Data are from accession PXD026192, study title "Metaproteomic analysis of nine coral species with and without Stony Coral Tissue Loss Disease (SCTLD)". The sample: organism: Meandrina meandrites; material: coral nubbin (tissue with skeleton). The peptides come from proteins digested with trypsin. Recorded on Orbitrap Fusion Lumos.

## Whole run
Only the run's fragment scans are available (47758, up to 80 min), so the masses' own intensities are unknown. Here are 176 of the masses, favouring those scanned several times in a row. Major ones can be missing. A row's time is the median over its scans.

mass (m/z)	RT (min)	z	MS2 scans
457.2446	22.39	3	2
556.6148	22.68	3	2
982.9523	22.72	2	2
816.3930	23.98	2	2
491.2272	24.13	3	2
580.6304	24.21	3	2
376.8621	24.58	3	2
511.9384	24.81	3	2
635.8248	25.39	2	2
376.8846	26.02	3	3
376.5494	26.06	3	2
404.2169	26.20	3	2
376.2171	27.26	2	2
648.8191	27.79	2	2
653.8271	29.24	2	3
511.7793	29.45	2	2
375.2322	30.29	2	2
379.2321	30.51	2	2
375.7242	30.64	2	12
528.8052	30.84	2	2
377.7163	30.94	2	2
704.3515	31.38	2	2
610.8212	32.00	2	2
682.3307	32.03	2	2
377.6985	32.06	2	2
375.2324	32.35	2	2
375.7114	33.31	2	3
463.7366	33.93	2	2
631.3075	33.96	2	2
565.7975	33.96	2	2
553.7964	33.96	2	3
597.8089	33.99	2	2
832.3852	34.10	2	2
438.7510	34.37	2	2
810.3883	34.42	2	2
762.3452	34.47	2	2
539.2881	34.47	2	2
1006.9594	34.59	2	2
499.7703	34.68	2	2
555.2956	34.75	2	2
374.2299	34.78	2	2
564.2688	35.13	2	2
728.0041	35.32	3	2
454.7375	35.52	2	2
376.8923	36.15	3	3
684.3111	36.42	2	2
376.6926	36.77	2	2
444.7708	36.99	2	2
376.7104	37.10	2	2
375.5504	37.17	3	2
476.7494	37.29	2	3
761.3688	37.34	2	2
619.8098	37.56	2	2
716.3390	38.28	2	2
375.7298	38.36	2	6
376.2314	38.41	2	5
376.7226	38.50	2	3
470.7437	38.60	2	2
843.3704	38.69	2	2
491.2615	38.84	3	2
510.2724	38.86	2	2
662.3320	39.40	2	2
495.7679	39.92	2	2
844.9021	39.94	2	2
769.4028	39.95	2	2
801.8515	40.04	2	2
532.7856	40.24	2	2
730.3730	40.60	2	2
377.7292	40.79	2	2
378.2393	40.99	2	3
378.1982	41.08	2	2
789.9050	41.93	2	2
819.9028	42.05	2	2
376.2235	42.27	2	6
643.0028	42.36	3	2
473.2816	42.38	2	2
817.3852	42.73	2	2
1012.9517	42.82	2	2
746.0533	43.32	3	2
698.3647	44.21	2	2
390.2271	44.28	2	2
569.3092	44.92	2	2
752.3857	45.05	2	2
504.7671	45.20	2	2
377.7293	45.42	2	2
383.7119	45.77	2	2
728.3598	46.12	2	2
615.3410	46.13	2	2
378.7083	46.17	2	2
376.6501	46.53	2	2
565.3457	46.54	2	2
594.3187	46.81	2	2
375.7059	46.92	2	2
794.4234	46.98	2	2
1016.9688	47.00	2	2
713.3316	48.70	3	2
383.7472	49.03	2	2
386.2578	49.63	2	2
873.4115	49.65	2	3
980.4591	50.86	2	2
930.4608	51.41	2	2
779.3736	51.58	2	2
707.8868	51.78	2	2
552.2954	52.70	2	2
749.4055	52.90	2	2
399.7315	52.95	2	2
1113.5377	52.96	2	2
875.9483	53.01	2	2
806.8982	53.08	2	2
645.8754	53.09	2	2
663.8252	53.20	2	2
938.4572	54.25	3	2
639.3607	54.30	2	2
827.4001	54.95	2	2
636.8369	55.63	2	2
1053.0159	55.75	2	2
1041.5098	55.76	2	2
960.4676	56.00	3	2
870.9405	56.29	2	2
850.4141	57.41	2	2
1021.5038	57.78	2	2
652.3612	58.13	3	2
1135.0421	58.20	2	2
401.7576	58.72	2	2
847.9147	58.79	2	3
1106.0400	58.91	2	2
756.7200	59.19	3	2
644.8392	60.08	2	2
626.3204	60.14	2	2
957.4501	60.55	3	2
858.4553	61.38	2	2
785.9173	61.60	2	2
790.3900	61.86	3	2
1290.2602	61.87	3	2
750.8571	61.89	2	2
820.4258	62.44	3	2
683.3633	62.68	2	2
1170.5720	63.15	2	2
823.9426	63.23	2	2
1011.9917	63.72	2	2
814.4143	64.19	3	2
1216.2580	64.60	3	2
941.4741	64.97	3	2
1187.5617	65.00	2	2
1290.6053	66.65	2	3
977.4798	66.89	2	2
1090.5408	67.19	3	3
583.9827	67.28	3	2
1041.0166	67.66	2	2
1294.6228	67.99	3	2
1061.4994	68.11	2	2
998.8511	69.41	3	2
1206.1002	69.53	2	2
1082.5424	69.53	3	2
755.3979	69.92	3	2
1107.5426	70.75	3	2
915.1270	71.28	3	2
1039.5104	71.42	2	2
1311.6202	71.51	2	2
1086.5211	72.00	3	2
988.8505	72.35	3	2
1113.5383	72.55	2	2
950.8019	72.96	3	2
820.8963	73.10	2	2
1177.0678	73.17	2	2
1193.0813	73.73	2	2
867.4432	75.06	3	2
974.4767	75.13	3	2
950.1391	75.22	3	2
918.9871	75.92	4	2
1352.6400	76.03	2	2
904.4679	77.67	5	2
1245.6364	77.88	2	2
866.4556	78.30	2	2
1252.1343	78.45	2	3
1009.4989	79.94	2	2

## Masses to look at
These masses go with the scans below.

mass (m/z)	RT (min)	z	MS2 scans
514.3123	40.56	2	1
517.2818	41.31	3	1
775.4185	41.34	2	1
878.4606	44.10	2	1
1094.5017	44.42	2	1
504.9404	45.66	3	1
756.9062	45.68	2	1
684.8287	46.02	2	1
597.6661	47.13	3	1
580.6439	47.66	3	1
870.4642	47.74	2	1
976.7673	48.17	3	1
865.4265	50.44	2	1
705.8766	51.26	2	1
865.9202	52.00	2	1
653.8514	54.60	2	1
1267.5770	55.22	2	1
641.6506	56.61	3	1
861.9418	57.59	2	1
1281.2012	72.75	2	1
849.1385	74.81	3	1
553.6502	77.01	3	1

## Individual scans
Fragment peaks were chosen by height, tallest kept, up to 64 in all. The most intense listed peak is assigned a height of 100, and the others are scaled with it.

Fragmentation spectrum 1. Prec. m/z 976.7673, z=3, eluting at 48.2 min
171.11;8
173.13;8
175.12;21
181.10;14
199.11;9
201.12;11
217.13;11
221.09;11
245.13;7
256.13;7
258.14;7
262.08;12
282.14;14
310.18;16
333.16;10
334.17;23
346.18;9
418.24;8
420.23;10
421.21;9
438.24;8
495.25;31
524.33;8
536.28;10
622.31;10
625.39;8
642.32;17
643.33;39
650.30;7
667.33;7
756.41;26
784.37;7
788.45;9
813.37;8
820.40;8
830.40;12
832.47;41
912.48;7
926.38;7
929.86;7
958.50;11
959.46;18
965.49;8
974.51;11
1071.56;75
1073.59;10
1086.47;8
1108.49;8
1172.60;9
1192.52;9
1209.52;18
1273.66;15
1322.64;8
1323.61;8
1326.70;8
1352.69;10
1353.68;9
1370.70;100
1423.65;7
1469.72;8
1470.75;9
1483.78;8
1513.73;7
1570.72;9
Assignment: unknown

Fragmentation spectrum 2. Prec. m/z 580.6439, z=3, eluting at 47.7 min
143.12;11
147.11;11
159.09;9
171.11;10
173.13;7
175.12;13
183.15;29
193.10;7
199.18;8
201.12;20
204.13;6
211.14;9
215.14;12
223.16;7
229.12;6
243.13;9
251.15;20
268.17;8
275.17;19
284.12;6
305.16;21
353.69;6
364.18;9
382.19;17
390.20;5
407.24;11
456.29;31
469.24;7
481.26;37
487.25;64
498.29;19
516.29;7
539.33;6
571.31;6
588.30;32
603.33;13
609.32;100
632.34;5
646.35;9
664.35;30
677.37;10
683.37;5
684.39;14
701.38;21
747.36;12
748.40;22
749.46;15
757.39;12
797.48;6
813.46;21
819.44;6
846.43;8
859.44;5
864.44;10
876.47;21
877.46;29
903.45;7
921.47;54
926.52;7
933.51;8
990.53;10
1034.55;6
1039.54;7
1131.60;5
Assignment: HLMVQPLGYLTPDAGK (confidence 0.99)
Fragment ions:
143.12;11 LG-CO internal
147.11;11 y1
159.09;9 none
171.11;10 LG internal
173.13;7 none
175.12;13 none
183.15;29 PL-CO internal
193.10;7 none
199.18;8 none
201.12;20 none
204.13;6 y2
211.14;9 PL internal
215.14;12 LT internal
223.16;7 a2
229.12;6 none
243.13;9 none
251.15;20 b2
268.17;8 PLG internal
275.17;19 y3
284.12;6 PDA internal
305.16;21 b5++
353.69;6 b6++
364.18;9 b3-H2O
382.19;17 b3
390.20;5 y4
407.24;11 none
456.29;31 none
469.24;7 y5-H2O
481.26;37 b4
487.25;64 y5
498.29;19 none
516.29;7 none
539.33;6 none
571.31;6 none
588.30;32 y6
603.33;13 none
609.32;100 b5
632.34;5 none
646.35;9 none
664.35;30 none
677.37;10 none
683.37;5 y7-H2O
684.39;14 none
701.38;21 y7
747.36;12 none
748.40;22 none
749.46;15 none
757.39;12 none
797.48;6 none
813.46;21 none
819.44;6 none
846.43;8 y8-H2O
859.44;5 b8-NH3
864.44;10 y8
876.47;21 b8
877.46;29 none
903.45;7 y9-H2O
921.47;54 y9
926.52;7 none
933.51;8 none
990.53;10 none
1034.55;6 y10
1039.54;7 b9
1131.60;5 y11
Likely co-fragmented peptide: LKEAELLEPLM(+15.99)PAIR [z=3] - y1 175.12; y4 456.29; b5 571.31; y5 603.33; b6 684.39; b7 797.48; b8 926.52

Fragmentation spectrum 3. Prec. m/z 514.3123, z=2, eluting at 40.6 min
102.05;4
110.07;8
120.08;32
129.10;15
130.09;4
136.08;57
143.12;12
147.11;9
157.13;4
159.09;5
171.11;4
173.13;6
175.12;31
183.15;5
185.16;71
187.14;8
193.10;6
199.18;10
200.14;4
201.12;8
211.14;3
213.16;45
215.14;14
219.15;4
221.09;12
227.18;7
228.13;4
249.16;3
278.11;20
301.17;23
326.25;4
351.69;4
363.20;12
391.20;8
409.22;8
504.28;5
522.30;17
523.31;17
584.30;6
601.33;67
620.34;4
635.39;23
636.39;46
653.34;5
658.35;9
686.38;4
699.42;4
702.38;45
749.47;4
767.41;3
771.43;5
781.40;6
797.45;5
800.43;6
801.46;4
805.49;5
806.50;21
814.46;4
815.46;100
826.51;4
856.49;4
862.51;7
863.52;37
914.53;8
Assignment: LVITPLTDR (confidence 0.95)
Fragment ions:
102.05;4 none
110.07;8 none
120.08;32 none
129.10;15 none
130.09;4 none
136.08;57 none
143.12;12 none
147.11;9 none
157.13;4 none
159.09;5 none
171.11;4 none
173.13;6 none
175.12;31 y1
183.15;5 PL-CO internal
185.16;71 a2
187.14;8 IT-CO internal
193.10;6 none
199.18;10 none
200.14;4 none
201.12;8 none
211.14;3 PL internal
213.16;45 b2
215.14;14 IT internal
219.15;4 none
221.09;12 none
227.18;7 none
228.13;4 none
249.16;3 none
278.11;20 none
301.17;23 y5++
326.25;4 b3
351.69;4 y6++
363.20;12 none
391.20;8 y3
409.22;8 none
504.28;5 y4
522.30;17 none
523.31;17 none
584.30;6 y5-NH3
601.33;67 y5
620.34;4 none
635.39;23 none
636.39;46 none
653.34;5 none
658.35;9 none
686.38;4 none
699.42;4 none
702.38;45 y6
749.47;4 none
767.41;3 none
771.43;5 none
781.40;6 none
797.45;5 y7-H2O
800.43;6 none
801.46;4 none
805.49;5 none
806.50;21 none
814.46;4 none
815.46;100 y7
826.51;4 none
856.49;4 none
862.51;7 none
863.52;37 none
914.53;8 y8

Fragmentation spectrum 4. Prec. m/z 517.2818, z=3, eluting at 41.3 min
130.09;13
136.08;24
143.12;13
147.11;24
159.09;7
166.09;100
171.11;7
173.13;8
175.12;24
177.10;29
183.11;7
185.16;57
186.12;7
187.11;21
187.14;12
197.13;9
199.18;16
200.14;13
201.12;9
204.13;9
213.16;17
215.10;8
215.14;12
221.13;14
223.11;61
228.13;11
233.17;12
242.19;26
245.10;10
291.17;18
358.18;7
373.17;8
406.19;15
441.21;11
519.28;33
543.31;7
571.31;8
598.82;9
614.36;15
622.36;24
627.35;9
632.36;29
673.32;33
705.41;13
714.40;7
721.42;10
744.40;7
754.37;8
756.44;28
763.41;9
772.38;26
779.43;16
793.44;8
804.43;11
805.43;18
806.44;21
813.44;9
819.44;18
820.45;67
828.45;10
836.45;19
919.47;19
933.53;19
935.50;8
Assignment: LKAEEGKPM(+15.99)LTIGF (confidence 0.80)
Fragment ions:
130.09;13 none
136.08;24 none
143.12;13 none
147.11;24 none
159.09;7 none
166.09;100 y1
171.11;7 none
173.13;8 none
175.12;24 none
177.10;29 none
183.11;7 none
185.16;57 none
186.12;7 none
187.11;21 none
187.14;12 none
197.13;9 none
199.18;16 none
200.14;13 none
201.12;9 none
204.13;9 none
213.16;17 none
215.10;8 none
215.14;12 none
221.13;14 none
223.11;61 y2
228.13;11 none
233.17;12 none
242.19;26 b2
245.10;10 none
291.17;18 none
358.18;7 PM(+15.99)L internal
373.17;8 none
406.19;15 none
441.21;11 none
519.28;33 none
543.31;7 none
571.31;8 b5
598.82;9 b11-H2O++
614.36;15 none
622.36;24 none
627.35;9 none
632.36;29 none
673.32;33 none
705.41;13 none
714.40;7 none
721.42;10 none
744.40;7 none
754.37;8 none
756.44;28 none
763.41;9 none
772.38;26 none
779.43;16 none
793.44;8 none
804.43;11 none
805.43;18 none
806.44;21 none
813.44;9 none
819.44;18 none
820.45;67 none
828.45;10 none
836.45;19 b8-NH3
919.47;19 none
933.53;19 none
935.50;8 none

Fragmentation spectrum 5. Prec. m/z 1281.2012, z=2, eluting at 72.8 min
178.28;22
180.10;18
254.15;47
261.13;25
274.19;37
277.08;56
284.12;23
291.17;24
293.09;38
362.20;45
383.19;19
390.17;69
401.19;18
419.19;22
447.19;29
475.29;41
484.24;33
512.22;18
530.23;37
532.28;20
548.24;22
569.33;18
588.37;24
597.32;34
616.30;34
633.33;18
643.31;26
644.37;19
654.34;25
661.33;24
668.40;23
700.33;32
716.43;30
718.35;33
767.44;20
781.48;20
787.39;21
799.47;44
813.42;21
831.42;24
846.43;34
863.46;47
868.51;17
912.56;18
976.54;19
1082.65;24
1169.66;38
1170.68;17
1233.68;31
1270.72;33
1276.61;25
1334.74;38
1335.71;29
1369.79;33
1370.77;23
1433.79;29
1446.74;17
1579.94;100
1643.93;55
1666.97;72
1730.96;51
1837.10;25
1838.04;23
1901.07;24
Assignment: GTLM(+15.99)ELGISPIVTSGLIM(+15.99)QLLAGSK (confidence 0.99)
Fragment ions:
178.28;22 none
180.10;18 none
254.15;47 b3-H2O
261.13;25 LM(+15.99) internal
274.19;37 none
277.08;56 M(+15.99)E internal
284.12;23 none
291.17;24 y3
293.09;38 none
362.20;45 y4
383.19;19 none
390.17;69 LM(+15.99)E internal
401.19;18 b4-H2O
419.19;22 b4
447.19;29 M(+15.99)ELG internal
475.29;41 y5
484.24;33 b5-CH4SO
512.22;18 none
530.23;37 b5-H2O
532.28;20 none
548.24;22 b5
569.33;18 none
588.37;24 y6
597.32;34 b6-CH4SO
616.30;34 none
633.33;18 none
643.31;26 b6-H2O
644.37;19 none
654.34;25 b7-CH4SO
661.33;24 b6
668.40;23 none
700.33;32 b7-H2O
716.43;30 y7
718.35;33 b7
767.44;20 none
781.48;20 none
787.39;21 none
799.47;44 y8-CH4SO
813.42;21 b8-H2O
831.42;24 b8
846.43;34 y8-NH3
863.46;47 y8
868.51;17 none
912.56;18 none
976.54;19 y9
1082.65;24 y11-CH4SO
1169.66;38 none
1170.68;17 none
1233.68;31 y12
1270.72;33 none
1276.61;25 none
1334.74;38 y13
1335.71;29 none
1369.79;33 none
1370.77;23 none
1433.79;29 y14
1446.74;17 none
1579.94;100 y16-CH4SO
1643.93;55 y16
1666.97;72 y17-CH4SO
1730.96;51 y17
1837.10;25 none
1838.04;23 none
1901.07;24 y19

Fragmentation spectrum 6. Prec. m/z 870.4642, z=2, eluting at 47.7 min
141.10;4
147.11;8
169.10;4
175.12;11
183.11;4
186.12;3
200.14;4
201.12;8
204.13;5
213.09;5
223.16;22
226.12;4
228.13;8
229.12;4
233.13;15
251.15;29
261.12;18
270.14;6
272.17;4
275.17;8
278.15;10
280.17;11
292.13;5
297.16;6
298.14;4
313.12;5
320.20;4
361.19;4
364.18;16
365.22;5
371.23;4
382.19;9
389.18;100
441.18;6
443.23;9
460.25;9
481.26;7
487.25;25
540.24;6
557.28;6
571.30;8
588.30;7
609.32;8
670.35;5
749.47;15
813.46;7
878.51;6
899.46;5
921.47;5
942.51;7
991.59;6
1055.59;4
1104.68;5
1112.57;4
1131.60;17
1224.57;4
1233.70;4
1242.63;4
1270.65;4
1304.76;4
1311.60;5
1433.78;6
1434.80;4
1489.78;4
Same neutral mass as scan 2, at another charge and at about the same time. The peaks in common include that scan's b5, y1, y2, y3, y5, y6, y9 and y11.
Assignment: HLMVQPLGYLTPDAGK (confidence 0.99)
Fragment ions:
141.10;4 none
147.11;8 y1
169.10;4 none
175.12;11 none
183.11;4 none
186.12;3 y2-H2O
200.14;4 none
201.12;8 none
204.13;5 y2
213.09;5 none
223.16;22 a2
226.12;4 none
228.13;8 none
229.12;4 none
233.13;15 none
251.15;29 b2
261.12;18 none
270.14;6 none
272.17;4 none
275.17;8 y3
278.15;10 none
280.17;11 none
292.13;5 none
297.16;6 none
298.14;4 none
313.12;5 none
320.20;4 none
361.19;4 none
364.18;16 b3-H2O
365.22;5 none
371.23;4 none
382.19;9 b3
389.18;100 none
441.18;6 none
443.23;9 none
460.25;9 none
481.26;7 b4
487.25;25 y5
540.24;6 none
557.28;6 none
571.30;8 none
588.30;7 y6
609.32;8 b5
670.35;5 none
749.47;15 none
813.46;7 none
878.51;6 none
899.46;5 none
921.47;5 y9
942.51;7 none
991.59;6 none
1055.59;4 none
1104.68;5 none
1112.57;4 none
1131.60;17 y11
1224.57;4 none
1233.70;4 none
1242.63;4 y12-NH3
1270.65;4 none
1304.76;4 none
1311.60;5 none
1433.78;6 none
1434.80;4 none
1489.78;4 y14

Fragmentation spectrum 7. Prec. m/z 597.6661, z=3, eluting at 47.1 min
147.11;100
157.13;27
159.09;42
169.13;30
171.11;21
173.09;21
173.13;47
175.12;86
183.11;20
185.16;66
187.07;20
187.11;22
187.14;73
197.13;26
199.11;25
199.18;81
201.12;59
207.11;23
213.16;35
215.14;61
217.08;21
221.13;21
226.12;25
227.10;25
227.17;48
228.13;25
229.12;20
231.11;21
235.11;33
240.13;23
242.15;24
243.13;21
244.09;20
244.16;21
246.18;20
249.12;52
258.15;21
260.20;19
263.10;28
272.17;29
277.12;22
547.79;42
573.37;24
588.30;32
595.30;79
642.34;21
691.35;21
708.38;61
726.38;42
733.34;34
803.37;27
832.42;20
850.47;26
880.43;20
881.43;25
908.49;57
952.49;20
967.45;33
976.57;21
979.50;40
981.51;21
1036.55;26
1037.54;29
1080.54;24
Assignment: unassigned

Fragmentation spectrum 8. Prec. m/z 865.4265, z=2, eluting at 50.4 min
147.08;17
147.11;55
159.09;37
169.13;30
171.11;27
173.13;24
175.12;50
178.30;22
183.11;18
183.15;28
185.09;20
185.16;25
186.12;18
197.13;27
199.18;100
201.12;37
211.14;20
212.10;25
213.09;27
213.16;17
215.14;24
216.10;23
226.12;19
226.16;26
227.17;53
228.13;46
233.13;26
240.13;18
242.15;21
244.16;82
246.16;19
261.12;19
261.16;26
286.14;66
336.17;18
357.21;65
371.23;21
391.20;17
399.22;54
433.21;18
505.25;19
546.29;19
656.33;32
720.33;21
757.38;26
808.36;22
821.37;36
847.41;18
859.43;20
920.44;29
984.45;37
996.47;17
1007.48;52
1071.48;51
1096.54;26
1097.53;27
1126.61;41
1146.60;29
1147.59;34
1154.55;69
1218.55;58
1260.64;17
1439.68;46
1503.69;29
Assignment: IIGDIFSYTSQNM(+15.99)PK (confidence 0.99)
Fragment ions:
147.08;17 none
147.11;55 y1
159.09;37 none
169.13;30 none
171.11;27 none
173.13;24 none
175.12;50 none
178.30;22 none
183.11;18 none
183.15;28 none
185.09;20 none
185.16;25 none
186.12;18 none
197.13;27 none
199.18;100 a2
201.12;37 none
211.14;20 none
212.10;25 none
213.09;27 none
213.16;17 none
215.14;24 none
216.10;23 none
226.12;19 none
226.16;26 y2-H2O
227.17;53 b2
228.13;46 none
233.13;26 none
240.13;18 none
242.15;21 none
244.16;82 y2
246.16;19 none
261.12;19 none
261.16;26 none
286.14;66 IGD internal
336.17;18 none
357.21;65 none
371.23;21 a4
391.20;17 y3
399.22;54 b4
433.21;18 GDIF internal
505.25;19 y4
546.29;19 none
656.33;32 y6-CH4SO
720.33;21 y6
757.38;26 y7-CH4SO
808.36;22 none
821.37;36 y7
847.41;18 none
859.43;20 none
920.44;29 y8-CH4SO
984.45;37 y8
996.47;17 none
1007.48;52 y9-CH4SO
1071.48;51 y9
1096.54;26 none
1097.53;27 b10
1126.61;41 none
1146.60;29 none
1147.59;34 none
1154.55;69 y10-CH4SO
1218.55;58 y10
1260.64;17 none
1439.68;46 y13-CH4SO
1503.69;29 y13

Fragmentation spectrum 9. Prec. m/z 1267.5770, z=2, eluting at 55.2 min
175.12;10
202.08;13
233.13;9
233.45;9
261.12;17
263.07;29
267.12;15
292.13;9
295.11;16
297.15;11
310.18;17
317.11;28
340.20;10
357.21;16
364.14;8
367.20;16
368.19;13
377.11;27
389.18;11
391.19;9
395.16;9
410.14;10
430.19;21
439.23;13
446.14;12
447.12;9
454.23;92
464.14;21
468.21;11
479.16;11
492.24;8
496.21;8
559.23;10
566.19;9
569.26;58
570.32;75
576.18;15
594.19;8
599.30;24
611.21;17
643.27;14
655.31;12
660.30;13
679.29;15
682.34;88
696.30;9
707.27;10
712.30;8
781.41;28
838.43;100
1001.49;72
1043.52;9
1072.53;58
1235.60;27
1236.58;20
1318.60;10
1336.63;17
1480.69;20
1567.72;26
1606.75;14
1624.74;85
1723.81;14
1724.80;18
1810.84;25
Assignment: LSNDM(+15.99)FSVGSGSTYAYGVLDSGYK (confidence 0.99)
Fragment ions:
175.12;10 none
202.08;13 SN internal
233.13;9 none
233.45;9 none
261.12;17 none
263.07;29 DM(+15.99) internal
267.12;15 M(+15.99)F-CO internal
292.13;9 AYG internal
295.11;16 M(+15.99)F internal
297.15;11 b3-H2O
310.18;17 y2
317.11;28 SND internal
340.20;10 none
357.21;16 none
364.14;8 none
367.20;16 y3
368.19;13 none
377.11;27 NDM(+15.99) internal
389.18;11 none
391.19;9 none
395.16;9 none
410.14;10 none
430.19;21 b4
439.23;13 none
446.14;12 none
447.12;9 none
454.23;92 y4
464.14;21 SNDM(+15.99) internal
468.21;11 none
479.16;11 none
492.24;8 none
496.21;8 none
559.23;10 none
566.19;9 none
569.26;58 y5
570.32;75 none
576.18;15 none
594.19;8 none
599.30;24 none
611.21;17 none
643.27;14 none
655.31;12 none
660.30;13 b6-CH4SO
679.29;15 none
682.34;88 y6
696.30;9 none
707.27;10 b6-NH3
712.30;8 none
781.41;28 y7
838.43;100 y8
1001.49;72 y9
1043.52;9 none
1072.53;58 y10
1235.60;27 y11
1236.58;20 none
1318.60;10 none
1336.63;17 y12
1480.69;20 y14
1567.72;26 y15
1606.75;14 y16-H2O
1624.74;85 y16
1723.81;14 y17
1724.80;18 y17 isotope
1810.84;25 y18

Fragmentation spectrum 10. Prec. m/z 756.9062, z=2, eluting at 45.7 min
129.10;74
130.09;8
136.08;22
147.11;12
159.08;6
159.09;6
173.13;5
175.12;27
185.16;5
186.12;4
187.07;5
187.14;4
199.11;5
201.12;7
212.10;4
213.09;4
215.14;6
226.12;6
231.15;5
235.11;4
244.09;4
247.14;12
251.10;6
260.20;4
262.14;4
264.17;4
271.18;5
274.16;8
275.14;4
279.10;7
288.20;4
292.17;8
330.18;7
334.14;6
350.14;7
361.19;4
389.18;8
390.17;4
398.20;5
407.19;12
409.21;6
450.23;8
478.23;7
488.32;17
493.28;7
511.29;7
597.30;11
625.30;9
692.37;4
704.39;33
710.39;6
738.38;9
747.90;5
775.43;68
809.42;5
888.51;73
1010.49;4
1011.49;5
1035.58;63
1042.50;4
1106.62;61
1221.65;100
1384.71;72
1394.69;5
Assignment: none found

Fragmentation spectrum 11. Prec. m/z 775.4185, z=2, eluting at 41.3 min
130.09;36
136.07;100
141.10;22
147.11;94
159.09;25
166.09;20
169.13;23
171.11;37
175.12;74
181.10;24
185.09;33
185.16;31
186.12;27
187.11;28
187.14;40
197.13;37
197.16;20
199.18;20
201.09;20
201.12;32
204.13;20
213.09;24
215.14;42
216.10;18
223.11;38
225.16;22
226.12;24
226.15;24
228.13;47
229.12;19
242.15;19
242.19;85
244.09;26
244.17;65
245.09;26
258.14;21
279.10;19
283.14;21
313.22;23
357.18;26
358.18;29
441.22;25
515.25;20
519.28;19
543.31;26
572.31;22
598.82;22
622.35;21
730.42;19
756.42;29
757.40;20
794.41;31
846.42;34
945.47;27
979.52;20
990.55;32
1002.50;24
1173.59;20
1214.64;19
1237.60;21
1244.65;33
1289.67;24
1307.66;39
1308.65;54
Assignment: LKAEEGKPM(+15.99)LTIGF (confidence 0.98)
Fragment ions:
130.09;36 none
136.07;100 none
141.10;22 none
147.11;94 none
159.09;25 none
166.09;20 y1
169.13;23 none
171.11;37 none
175.12;74 none
181.10;24 none
185.09;33 none
185.16;31 none
186.12;27 none
187.11;28 none
187.14;40 none
197.13;37 none
197.16;20 none
199.18;20 none
201.09;20 none
201.12;32 none
204.13;20 none
213.09;24 none
215.14;42 none
216.10;18 none
223.11;38 y2
225.16;22 b2-NH3
226.12;24 none
226.15;24 none
228.13;47 none
229.12;19 none
242.15;19 none
242.19;85 b2
244.09;26 none
244.17;65 none
245.09;26 none
258.14;21 none
279.10;19 none
283.14;21 none
313.22;23 b3
357.18;26 none
358.18;29 none
441.22;25 none
515.25;20 none
519.28;19 none
543.31;26 none
572.31;22 none
598.82;22 b11-H2O++
622.35;21 none
730.42;19 none
756.42;29 b7
757.40;20 none
794.41;31 y7
846.42;34 none
945.47;27 none
979.52;20 y9
990.55;32 none
1002.50;24 none
1173.59;20 none
1214.64;19 b11
1237.60;21 y11
1244.65;33 y12-CH4SO
1289.67;24 none
1307.66;39 none
1308.65;54 y12

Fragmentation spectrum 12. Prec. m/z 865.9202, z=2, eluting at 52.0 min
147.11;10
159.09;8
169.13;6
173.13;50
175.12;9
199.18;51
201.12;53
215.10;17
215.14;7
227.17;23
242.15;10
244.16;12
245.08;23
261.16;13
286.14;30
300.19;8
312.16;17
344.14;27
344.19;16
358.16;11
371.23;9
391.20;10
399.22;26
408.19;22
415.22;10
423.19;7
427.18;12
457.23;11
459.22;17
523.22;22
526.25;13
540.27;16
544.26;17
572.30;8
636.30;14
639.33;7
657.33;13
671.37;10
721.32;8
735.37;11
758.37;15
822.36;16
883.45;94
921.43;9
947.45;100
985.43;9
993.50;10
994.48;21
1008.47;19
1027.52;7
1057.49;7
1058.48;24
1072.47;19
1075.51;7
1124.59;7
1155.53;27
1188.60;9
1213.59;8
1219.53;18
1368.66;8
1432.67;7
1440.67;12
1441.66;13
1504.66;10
Relative to scan 8, the neutral mass is about 0.99 Da heavier. Recurring here: scan 8's b2, b4, y1, y2 and y3. Moved by the same mass: scan 8's y6 to 721.32, y7 to 822.36, y8 to 985.43, y9 to 1072.47, y10 to 1219.53.
Assignment: IIGDIFSYTSQN(+0.98)M(+15.99)PK (confidence 0.85) or IIGDIFSYTSQ(+0.98)NM(+15.99)PK (confidence 0.10)
Fragment ions for the first candidate:
147.11;10 y1
159.09;8 none
169.13;6 none
173.13;50 none
175.12;9 none
199.18;51 a2
201.12;53 none
215.10;17 none
215.14;7 none
227.17;23 b2
242.15;10 none
244.16;12 y2
245.08;23 none
261.16;13 none
286.14;30 none
300.19;8 none
312.16;17 none
344.14;27 none
344.19;16 none
358.16;11 none
371.23;9 a4
391.20;10 y3
399.22;26 b4
408.19;22 none
415.22;10 none
423.19;7 none
427.18;12 none
457.23;11 none
459.22;17 none
523.22;22 none
526.25;13 none
540.27;16 none
544.26;17 none
572.30;8 none
636.30;14 none
639.33;7 none
657.33;13 none
671.37;10 none
721.32;8 y6
735.37;11 none
758.37;15 y7-CH4SO
822.36;16 y7
883.45;94 none
921.43;9 y8-CH4SO
947.45;100 none
985.43;9 y8
993.50;10 none
994.48;21 none
1008.47;19 y9-CH4SO
1027.52;7 none
1057.49;7 none
1058.48;24 none
1072.47;19 y9
1075.51;7 none
1124.59;7 none
1155.53;27 y10-CH4SO
1188.60;9 none
1213.59;8 none
1219.53;18 y10
1368.66;8 none
1432.67;7 none
1440.67;12 y13-CH4SO
1441.66;13 y13-CH4SO isotope
1504.66;10 y13

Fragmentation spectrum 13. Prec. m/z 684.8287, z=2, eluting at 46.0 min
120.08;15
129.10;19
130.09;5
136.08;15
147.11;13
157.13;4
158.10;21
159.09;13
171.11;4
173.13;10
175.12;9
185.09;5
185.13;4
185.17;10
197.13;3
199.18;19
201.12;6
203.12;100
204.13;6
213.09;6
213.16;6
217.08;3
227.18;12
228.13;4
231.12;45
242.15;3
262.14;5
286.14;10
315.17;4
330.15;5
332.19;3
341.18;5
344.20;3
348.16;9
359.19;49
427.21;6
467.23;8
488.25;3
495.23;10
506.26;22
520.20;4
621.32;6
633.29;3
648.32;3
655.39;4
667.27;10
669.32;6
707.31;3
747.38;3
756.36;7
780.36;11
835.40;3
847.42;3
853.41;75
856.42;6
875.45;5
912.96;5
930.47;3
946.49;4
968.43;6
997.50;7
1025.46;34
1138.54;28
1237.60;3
Assignment: MVIGDPSYFPDK (confidence 0.99)
Fragment ions:
120.08;15 immonium F
129.10;19 y1-H2O
130.09;5 y1-NH3
136.08;15 immonium Y
147.11;13 y1
157.13;4 none
158.10;21 none
159.09;13 none
171.11;4 IG internal
173.13;10 none
175.12;9 none
185.09;5 PS internal
185.13;4 none
185.17;10 VI-CO internal
197.13;3 none
199.18;19 none
201.12;6 none
203.12;100 a2
204.13;6 none
213.09;6 DP internal
213.16;6 VI internal
217.08;3 none
227.18;12 none
228.13;4 none
231.12;45 b2
242.15;3 none
262.14;5 y2
286.14;10 IGD internal
315.17;4 none
330.15;5 PSY-H2O internal
332.19;3 none
341.18;5 y3-H2O
344.20;3 b3
348.16;9 PSY internal
359.19;49 y3
427.21;6 y7++
467.23;8 none
488.25;3 y4-H2O
495.23;10 PSYF internal
506.26;22 y4
520.20;4 none
621.32;6 none
633.29;3 none
648.32;3 none
655.39;4 none
667.27;10 none
669.32;6 y5
707.31;3 none
747.38;3 none
756.36;7 y6
780.36;11 none
835.40;3 y7-H2O
847.42;3 none
853.41;75 y7
856.42;6 none
875.45;5 none
912.96;5 none
930.47;3 none
946.49;4 none
968.43;6 y8
997.50;7 none
1025.46;34 y9
1138.54;28 y10
1237.60;3 y11

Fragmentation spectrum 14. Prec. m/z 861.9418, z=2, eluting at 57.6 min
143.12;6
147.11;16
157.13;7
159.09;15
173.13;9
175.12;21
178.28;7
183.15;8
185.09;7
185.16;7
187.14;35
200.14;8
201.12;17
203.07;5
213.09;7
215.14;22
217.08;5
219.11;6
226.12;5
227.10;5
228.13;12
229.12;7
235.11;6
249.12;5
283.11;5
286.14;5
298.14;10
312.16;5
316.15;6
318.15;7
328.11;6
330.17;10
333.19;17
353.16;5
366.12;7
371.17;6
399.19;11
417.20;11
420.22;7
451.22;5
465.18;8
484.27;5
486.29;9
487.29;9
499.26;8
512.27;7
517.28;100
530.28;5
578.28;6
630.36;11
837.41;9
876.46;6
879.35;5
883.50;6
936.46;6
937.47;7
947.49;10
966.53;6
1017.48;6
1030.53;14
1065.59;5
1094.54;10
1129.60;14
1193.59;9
Assignment: TLDSLVM(+15.99)AM(+15.99)VIPSWK (confidence 0.99)
Fragment ions:
143.12;6 none
147.11;16 y1
157.13;7 none
159.09;15 immonium W
173.13;9 SL-CO internal
175.12;21 none
178.28;7 none
183.15;8 none
185.09;7 PS internal
185.16;7 none
187.14;35 a2
200.14;8 none
201.12;17 SL internal
203.07;5 DS internal
213.09;7 none
215.14;22 b2
217.08;5 none
219.11;6 none
226.12;5 none
227.10;5 none
228.13;12 none
229.12;7 LD internal
235.11;6 none
249.12;5 none
283.11;5 none
286.14;5 none
298.14;10 none
312.16;5 b3-H2O
316.15;6 none
318.15;7 VM(+15.99)A internal
328.11;6 none
330.17;10 b3
333.19;17 y2
353.16;5 PSW-H2O internal
366.12;7 M(+15.99)AM(+15.99) internal
371.17;6 PSW internal
399.19;11 b4-H2O
417.20;11 b4
420.22;7 y3
451.22;5 none
465.18;8 VM(+15.99)AM(+15.99) internal
484.27;5 none
486.29;9 none
487.29;9 none
499.26;8 y4-H2O
512.27;7 b5-H2O
517.28;100 y4
530.28;5 b5
578.28;6 none
630.36;11 y5
837.41;9 none
876.46;6 y7
879.35;5 none
883.50;6 y8-CH4SO
936.46;6 none
937.47;7 none
947.49;10 y8
966.53;6 none
1017.48;6 none
1030.53;14 y9-CH4SO
1065.59;5 none
1094.54;10 y9
1129.60;14 y10-CH4SO
1193.59;9 y10

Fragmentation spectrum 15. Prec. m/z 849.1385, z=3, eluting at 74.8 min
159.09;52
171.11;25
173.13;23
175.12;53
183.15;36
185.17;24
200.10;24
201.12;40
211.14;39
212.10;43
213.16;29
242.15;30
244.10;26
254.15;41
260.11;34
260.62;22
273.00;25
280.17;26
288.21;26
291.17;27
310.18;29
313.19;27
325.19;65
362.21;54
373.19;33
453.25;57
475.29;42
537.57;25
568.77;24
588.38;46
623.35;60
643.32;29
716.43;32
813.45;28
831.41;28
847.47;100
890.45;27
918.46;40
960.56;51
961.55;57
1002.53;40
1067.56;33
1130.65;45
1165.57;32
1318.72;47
Compared with scan 5, this peptide measures about 15.99 Da lighter. Shared peaks include that scan's y3, y4, y5, y6 and y7. Shifted by that mass: scan 5's y8 to 847.47, y9 to 960.56, y13 to 1318.72.
Assignment: GTLM(+15.99)ELGISPIVTSGLIMQLLAGSK (confidence 0.90)
Fragment ions:
159.09;52 none
171.11;25 none
173.13;23 none
175.12;53 none
183.15;36 none
185.17;24 none
200.10;24 none
201.12;40 none
211.14;39 none
212.10;43 none
213.16;29 none
242.15;30 LAG internal
244.10;26 none
254.15;41 b3-H2O
260.11;34 none
260.62;22 none
273.00;25 none
280.17;26 none
288.21;26 none
291.17;27 y3
310.18;29 none
313.19;27 none
325.19;65 none
362.21;54 y4
373.19;33 IMQ internal
453.25;57 none
475.29;42 y5
537.57;25 none
568.77;24 none
588.38;46 y6
623.35;60 none
643.32;29 b6-H2O
716.43;32 y7
813.45;28 none
831.41;28 none
847.47;100 y8
890.45;27 none
918.46;40 b9
960.56;51 y9
961.55;57 none
1002.53;40 none
1067.56;33 none
1130.65;45 y11
1165.57;32 none
1318.72;47 y13

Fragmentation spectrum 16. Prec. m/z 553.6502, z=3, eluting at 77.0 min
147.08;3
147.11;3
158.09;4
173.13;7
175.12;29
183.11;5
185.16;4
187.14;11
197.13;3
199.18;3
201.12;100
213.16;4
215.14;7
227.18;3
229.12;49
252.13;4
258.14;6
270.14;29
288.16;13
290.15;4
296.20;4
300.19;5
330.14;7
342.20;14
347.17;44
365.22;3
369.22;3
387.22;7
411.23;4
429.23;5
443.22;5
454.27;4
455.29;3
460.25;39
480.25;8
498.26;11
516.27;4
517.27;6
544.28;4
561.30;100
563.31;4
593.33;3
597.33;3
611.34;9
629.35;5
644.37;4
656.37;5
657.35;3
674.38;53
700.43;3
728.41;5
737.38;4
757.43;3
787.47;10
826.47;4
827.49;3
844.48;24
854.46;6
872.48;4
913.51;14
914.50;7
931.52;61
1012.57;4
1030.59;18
Assignment: DLISSLVSGLLTIGDR (confidence 0.99)
Fragment ions:
147.08;3 none
147.11;3 none
158.09;4 y1-NH3
173.13;7 none
175.12;29 y1
183.11;5 none
185.16;4 LV-CO internal
187.14;11 LT-CO internal
197.13;3 LT-H2O internal
199.18;3 LI-CO internal
201.12;100 a2
213.16;4 LV internal
215.14;7 LT internal
227.18;3 LI internal
229.12;49 b2
252.13;4 none
258.14;6 SGL internal
270.14;29 ISS-H2O internal
288.16;13 ISS internal
290.15;4 y2
296.20;4 none
300.19;5 SLV internal
330.14;7 y3-NH3
342.20;14 b3
347.17;44 y3
365.22;3 none
369.22;3 none
387.22;7 SSLV internal
411.23;4 b4-H2O
429.23;5 b4
443.22;5 y4-NH3
454.27;4 none
455.29;3 none
460.25;39 y4
480.25;8 none
498.26;11 b5-H2O
516.27;4 b5
517.27;6 none
544.28;4 none
561.30;100 y5
563.31;4 none
593.33;3 none
597.33;3 none
611.34;9 b6-H2O
629.35;5 b6
644.37;4 none
656.37;5 y6-H2O
657.35;3 y6-NH3
674.38;53 y6
700.43;3 a7
728.41;5 b7
737.38;4 none
757.43;3 none
787.47;10 y7
826.47;4 y8-H2O
827.49;3 none
844.48;24 y8
854.46;6 b9-H2O
872.48;4 b9
913.51;14 y9-H2O
914.50;7 y9-NH3
931.52;61 y9
1012.57;4 y10-H2O
1030.59;18 y10

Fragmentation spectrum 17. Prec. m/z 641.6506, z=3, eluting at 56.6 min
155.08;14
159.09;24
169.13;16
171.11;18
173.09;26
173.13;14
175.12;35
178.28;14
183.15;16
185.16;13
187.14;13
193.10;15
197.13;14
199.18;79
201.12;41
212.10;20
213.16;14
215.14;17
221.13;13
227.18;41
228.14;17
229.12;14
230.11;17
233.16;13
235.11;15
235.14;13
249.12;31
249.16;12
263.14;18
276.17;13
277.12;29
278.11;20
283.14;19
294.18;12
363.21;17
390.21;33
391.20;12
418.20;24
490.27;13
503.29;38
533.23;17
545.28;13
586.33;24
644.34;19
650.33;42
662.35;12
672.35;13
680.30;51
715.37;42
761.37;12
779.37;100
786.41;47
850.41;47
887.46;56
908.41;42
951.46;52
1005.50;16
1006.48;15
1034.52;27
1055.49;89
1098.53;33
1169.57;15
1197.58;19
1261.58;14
Assignment: ATGYGLVYFTAEM(+15.99)LNTR (confidence 0.99)
Fragment ions:
155.08;14 b2-H2O
159.09;24 none
169.13;16 none
171.11;18 none
173.09;26 b2
173.13;14 none
175.12;35 y1
178.28;14 none
183.15;16 none
185.16;13 none
187.14;13 none
193.10;15 none
197.13;14 none
199.18;79 none
201.12;41 none
212.10;20 b3-H2O
213.16;14 none
215.14;17 none
221.13;13 none
227.18;41 none
228.14;17 none
229.12;14 none
230.11;17 b3
233.16;13 none
235.11;15 none
235.14;13 none
249.12;31 none
249.16;12 none
263.14;18 none
276.17;13 y2
277.12;29 none
278.11;20 GYG internal
283.14;19 none
294.18;12 none
363.21;17 none
390.21;33 y3
391.20;12 GYGL internal
418.20;24 none
490.27;13 none
503.29;38 y4
533.23;17 none
545.28;13 b6-H2O
586.33;24 y5-CH4SO
644.34;19 b7-H2O
650.33;42 y5
662.35;12 b7
672.35;13 none
680.30;51 none
715.37;42 y6-CH4SO
761.37;12 y6-H2O
779.37;100 y6
786.41;47 y7-CH4SO
850.41;47 y7
887.46;56 y8-CH4SO
908.41;42 none
951.46;52 y8
1005.50;16 none
1006.48;15 none
1034.52;27 y9-CH4SO
1055.49;89 none
1098.53;33 y9
1169.57;15 none
1197.58;19 y10-CH4SO
1261.58;14 y10

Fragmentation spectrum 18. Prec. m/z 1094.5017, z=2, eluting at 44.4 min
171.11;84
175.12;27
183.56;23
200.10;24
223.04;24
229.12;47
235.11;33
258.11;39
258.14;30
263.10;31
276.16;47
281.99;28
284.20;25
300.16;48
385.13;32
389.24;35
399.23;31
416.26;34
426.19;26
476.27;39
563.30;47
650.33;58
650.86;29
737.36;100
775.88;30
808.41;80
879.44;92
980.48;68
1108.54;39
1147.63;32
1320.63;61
Assignment: VALDFEQEM(+15.99)AMVASSSSLEK (confidence 0.55) or VALDFEQEMAM(+15.99)VASSSSLEK (confidence 0.35)
Fragment ions for the first candidate:
171.11;84 b2
175.12;27 none
183.56;23 none
200.10;24 none
223.04;24 none
229.12;47 LD internal
235.11;33 DF-CO internal
258.11;39 EQ internal
258.14;30 y2-H2O
263.10;31 DF internal
276.16;47 y2
281.99;28 none
284.20;25 b3
300.16;48 ALD internal
385.13;32 none
389.24;35 y3
399.23;31 b4
416.26;34 none
426.19;26 none
476.27;39 y4
563.30;47 y5
650.33;58 y6
650.86;29 none
737.36;100 y7
775.88;30 none
808.41;80 y8
879.44;92 none
980.48;68 none
1108.54;39 none
1147.63;32 none
1320.63;61 none

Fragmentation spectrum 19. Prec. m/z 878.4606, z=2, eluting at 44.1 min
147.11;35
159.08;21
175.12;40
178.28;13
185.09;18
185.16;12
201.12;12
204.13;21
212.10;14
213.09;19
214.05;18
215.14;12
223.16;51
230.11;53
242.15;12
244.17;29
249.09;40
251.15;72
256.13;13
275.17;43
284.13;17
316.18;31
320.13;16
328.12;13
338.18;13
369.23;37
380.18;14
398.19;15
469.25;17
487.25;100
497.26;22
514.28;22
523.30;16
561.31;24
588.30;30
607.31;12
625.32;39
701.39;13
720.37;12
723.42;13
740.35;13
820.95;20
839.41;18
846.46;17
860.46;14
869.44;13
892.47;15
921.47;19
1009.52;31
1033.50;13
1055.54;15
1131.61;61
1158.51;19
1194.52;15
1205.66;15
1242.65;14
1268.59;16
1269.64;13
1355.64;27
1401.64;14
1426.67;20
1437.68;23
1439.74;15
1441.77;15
Compared with scan 6, the neutral mass is about 15.99 Da heavier. The peaks in common include that scan's b2, y1, y2, y3, y5, y6, y9 and y11. Moved by the same mass: that scan's b3 to 398.19, b4 to 497.26, b5 to 625.32.
Assignment: HLM(+15.99)VQPLGYLTPDAGK (confidence 0.99)
Fragment ions:
147.11;35 y1
159.08;21 none
175.12;40 none
178.28;13 none
185.09;18 PD-CO internal
185.16;12 none
201.12;12 none
204.13;21 y2
212.10;14 none
213.09;19 PD internal
214.05;18 none
215.14;12 LT internal
223.16;51 a2
230.11;53 none
242.15;12 none
244.17;29 none
249.09;40 none
251.15;72 b2
256.13;13 none
275.17;43 y3
284.13;17 PDA internal
316.18;31 none
320.13;16 none
328.12;13 none
338.18;13 none
369.23;37 none
380.18;14 b3-H2O
398.19;15 b3
469.25;17 y5-H2O
487.25;100 y5
497.26;22 b4
514.28;22 none
523.30;16 none
561.31;24 b5-CH4SO
588.30;30 y6
607.31;12 b5-H2O
625.32;39 b5
701.39;13 y7
720.37;12 none
723.42;13 none
740.35;13 none
820.95;20 none
839.41;18 none
846.46;17 none
860.46;14 none
869.44;13 none
892.47;15 b8
921.47;19 y9
1009.52;31 none
1033.50;13 none
1055.54;15 b9
1131.61;61 y11
1158.51;19 none
1194.52;15 none
1205.66;15 none
1242.65;14 y12-NH3
1268.59;16 none
1269.64;13 none
1355.64;27 none
1401.64;14 none
1426.67;20 none
1437.68;23 none
1439.74;15 none
1441.77;15 y14-CH4SO

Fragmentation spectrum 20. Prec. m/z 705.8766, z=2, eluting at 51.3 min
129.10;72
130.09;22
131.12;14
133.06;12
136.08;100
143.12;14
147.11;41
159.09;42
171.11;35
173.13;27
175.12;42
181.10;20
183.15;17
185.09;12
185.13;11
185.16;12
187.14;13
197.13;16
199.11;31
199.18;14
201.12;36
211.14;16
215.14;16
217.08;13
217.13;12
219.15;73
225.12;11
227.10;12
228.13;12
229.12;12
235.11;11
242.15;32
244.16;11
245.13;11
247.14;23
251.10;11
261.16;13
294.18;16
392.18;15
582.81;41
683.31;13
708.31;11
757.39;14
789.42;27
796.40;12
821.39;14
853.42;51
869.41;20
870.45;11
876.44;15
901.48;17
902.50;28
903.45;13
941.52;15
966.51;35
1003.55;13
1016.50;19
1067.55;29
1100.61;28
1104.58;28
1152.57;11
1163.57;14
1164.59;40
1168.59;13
Assignment: VFPTLGLM(+15.99)QFNK (confidence 0.99)
Fragment ions:
129.10;72 y1-H2O
130.09;22 y1-NH3
131.12;14 none
133.06;12 none
136.08;100 none
143.12;14 none
147.11;41 y1
159.09;42 none
171.11;35 none
173.13;27 none
175.12;42 none
181.10;20 none
183.15;17 none
185.09;12 none
185.13;11 none
185.16;12 none
187.14;13 none
197.13;16 none
199.11;31 none
199.18;14 none
201.12;36 none
211.14;16 none
215.14;16 none
217.08;13 none
217.13;12 none
219.15;73 a2
225.12;11 none
227.10;12 none
228.13;12 none
229.12;12 none
235.11;11 none
242.15;32 none
244.16;11 none
245.13;11 none
247.14;23 b2
251.10;11 none
261.16;13 y2
294.18;16 none
392.18;15 none
582.81;41 y10++
683.31;13 y5
708.31;11 none
757.39;14 none
789.42;27 y7-CH4SO
796.40;12 y6
821.39;14 none
853.42;51 y7
869.41;20 none
870.45;11 none
876.44;15 none
901.48;17 none
902.50;28 none
903.45;13 none
941.52;15 none
966.51;35 y8
1003.55;13 y9-CH4SO
1016.50;19 none
1067.55;29 y9
1100.61;28 y10-CH4SO
1104.58;28 none
1152.57;11 none
1163.57;14 none
1164.59;40 y10
1168.59;13 none

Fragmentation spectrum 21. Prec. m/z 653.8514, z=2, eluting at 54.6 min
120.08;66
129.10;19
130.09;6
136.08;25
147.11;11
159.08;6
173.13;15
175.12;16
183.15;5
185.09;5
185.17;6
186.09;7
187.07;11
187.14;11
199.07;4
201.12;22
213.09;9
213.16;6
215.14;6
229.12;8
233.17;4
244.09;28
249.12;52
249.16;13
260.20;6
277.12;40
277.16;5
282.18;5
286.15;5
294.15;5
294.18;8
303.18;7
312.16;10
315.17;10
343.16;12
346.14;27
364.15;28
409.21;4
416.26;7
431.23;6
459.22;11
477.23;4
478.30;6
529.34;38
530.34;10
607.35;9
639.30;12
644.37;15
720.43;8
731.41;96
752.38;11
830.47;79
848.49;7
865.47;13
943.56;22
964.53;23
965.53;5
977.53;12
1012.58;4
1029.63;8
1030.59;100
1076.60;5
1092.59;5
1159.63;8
Assignment: FESLVSDLIQR (confidence 0.99)
Fragment ions:
120.08;66 immonium F
129.10;19 none
130.09;6 none
136.08;25 none
147.11;11 none
159.08;6 none
173.13;15 SL-CO internal
175.12;16 y1
183.15;5 none
185.09;5 none
185.17;6 LV-CO internal
186.09;7 none
187.07;11 none
187.14;11 none
199.07;4 none
201.12;22 SL internal
213.09;9 none
213.16;6 LV internal
215.14;6 none
229.12;8 DL internal
233.17;4 none
244.09;28 none
249.12;52 a2
249.16;13 none
260.20;6 none
277.12;40 b2
277.16;5 none
282.18;5 none
286.15;5 y2-NH3
294.15;5 none
294.18;8 none
303.18;7 y2
312.16;10 none
315.17;10 none
343.16;12 none
346.14;27 b3-H2O
364.15;28 b3
409.21;4 none
416.26;7 y3
431.23;6 none
459.22;11 b4-H2O
477.23;4 b4
478.30;6 none
529.34;38 y4
530.34;10 none
607.35;9 none
639.30;12 none
644.37;15 y5
720.43;8 none
731.41;96 y6
752.38;11 none
830.47;79 y7
848.49;7 none
865.47;13 none
943.56;22 y8
964.53;23 none
965.53;5 none
977.53;12 none
1012.58;4 y9-H2O
1029.63;8 none
1030.59;100 y9
1076.60;5 none
1092.59;5 none
1159.63;8 y10

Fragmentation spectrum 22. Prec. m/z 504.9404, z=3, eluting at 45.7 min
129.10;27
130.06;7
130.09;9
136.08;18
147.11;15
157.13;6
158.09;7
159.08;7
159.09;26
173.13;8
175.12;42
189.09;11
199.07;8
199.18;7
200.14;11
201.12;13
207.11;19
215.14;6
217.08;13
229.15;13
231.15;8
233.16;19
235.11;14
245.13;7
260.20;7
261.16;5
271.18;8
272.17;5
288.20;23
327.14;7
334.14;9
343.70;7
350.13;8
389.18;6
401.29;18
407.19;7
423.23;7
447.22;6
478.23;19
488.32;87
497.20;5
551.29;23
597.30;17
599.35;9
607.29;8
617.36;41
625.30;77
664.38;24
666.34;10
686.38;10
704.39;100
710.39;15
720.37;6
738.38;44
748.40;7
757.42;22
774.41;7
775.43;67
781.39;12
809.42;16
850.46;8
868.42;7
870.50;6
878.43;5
Assignment: not identified

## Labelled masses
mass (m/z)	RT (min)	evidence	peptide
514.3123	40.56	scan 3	LVITPLTDR
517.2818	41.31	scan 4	LKAEEGKPM(+15.99)LTIGF (uncertain)
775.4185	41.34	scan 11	LKAEEGKPM(+15.99)LTIGF
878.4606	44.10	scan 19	HLM(+15.99)VQPLGYLTPDAGK
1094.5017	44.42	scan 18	VALDFEQEM(+15.99)AMVASSSSLEK (site uncertain)
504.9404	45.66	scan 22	unlabelled
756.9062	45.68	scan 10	unlabelled
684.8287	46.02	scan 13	MVIGDPSYFPDK
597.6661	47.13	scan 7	unlabelled
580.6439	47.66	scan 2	HLMVQPLGYLTPDAGK
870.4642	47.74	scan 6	HLMVQPLGYLTPDAGK
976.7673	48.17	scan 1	unlabelled
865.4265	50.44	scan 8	IIGDIFSYTSQNM(+15.99)PK
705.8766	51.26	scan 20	VFPTLGLM(+15.99)QFNK
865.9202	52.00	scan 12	IIGDIFSYTSQN(+0.98)M(+15.99)PK (site uncertain)
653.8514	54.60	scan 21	FESLVSDLIQR
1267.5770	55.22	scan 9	LSNDM(+15.99)FSVGSGSTYAYGVLDSGYK
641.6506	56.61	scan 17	ATGYGLVYFTAEM(+15.99)LNTR
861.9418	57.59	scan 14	TLDSLVM(+15.99)AM(+15.99)VIPSWK
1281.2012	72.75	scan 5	GTLM(+15.99)ELGISPIVTSGLIM(+15.99)QLLAGSK
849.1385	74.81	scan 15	GTLM(+15.99)ELGISPIVTSGLIMQLLAGSK
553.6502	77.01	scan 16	DLISSLVSGLLTIGDR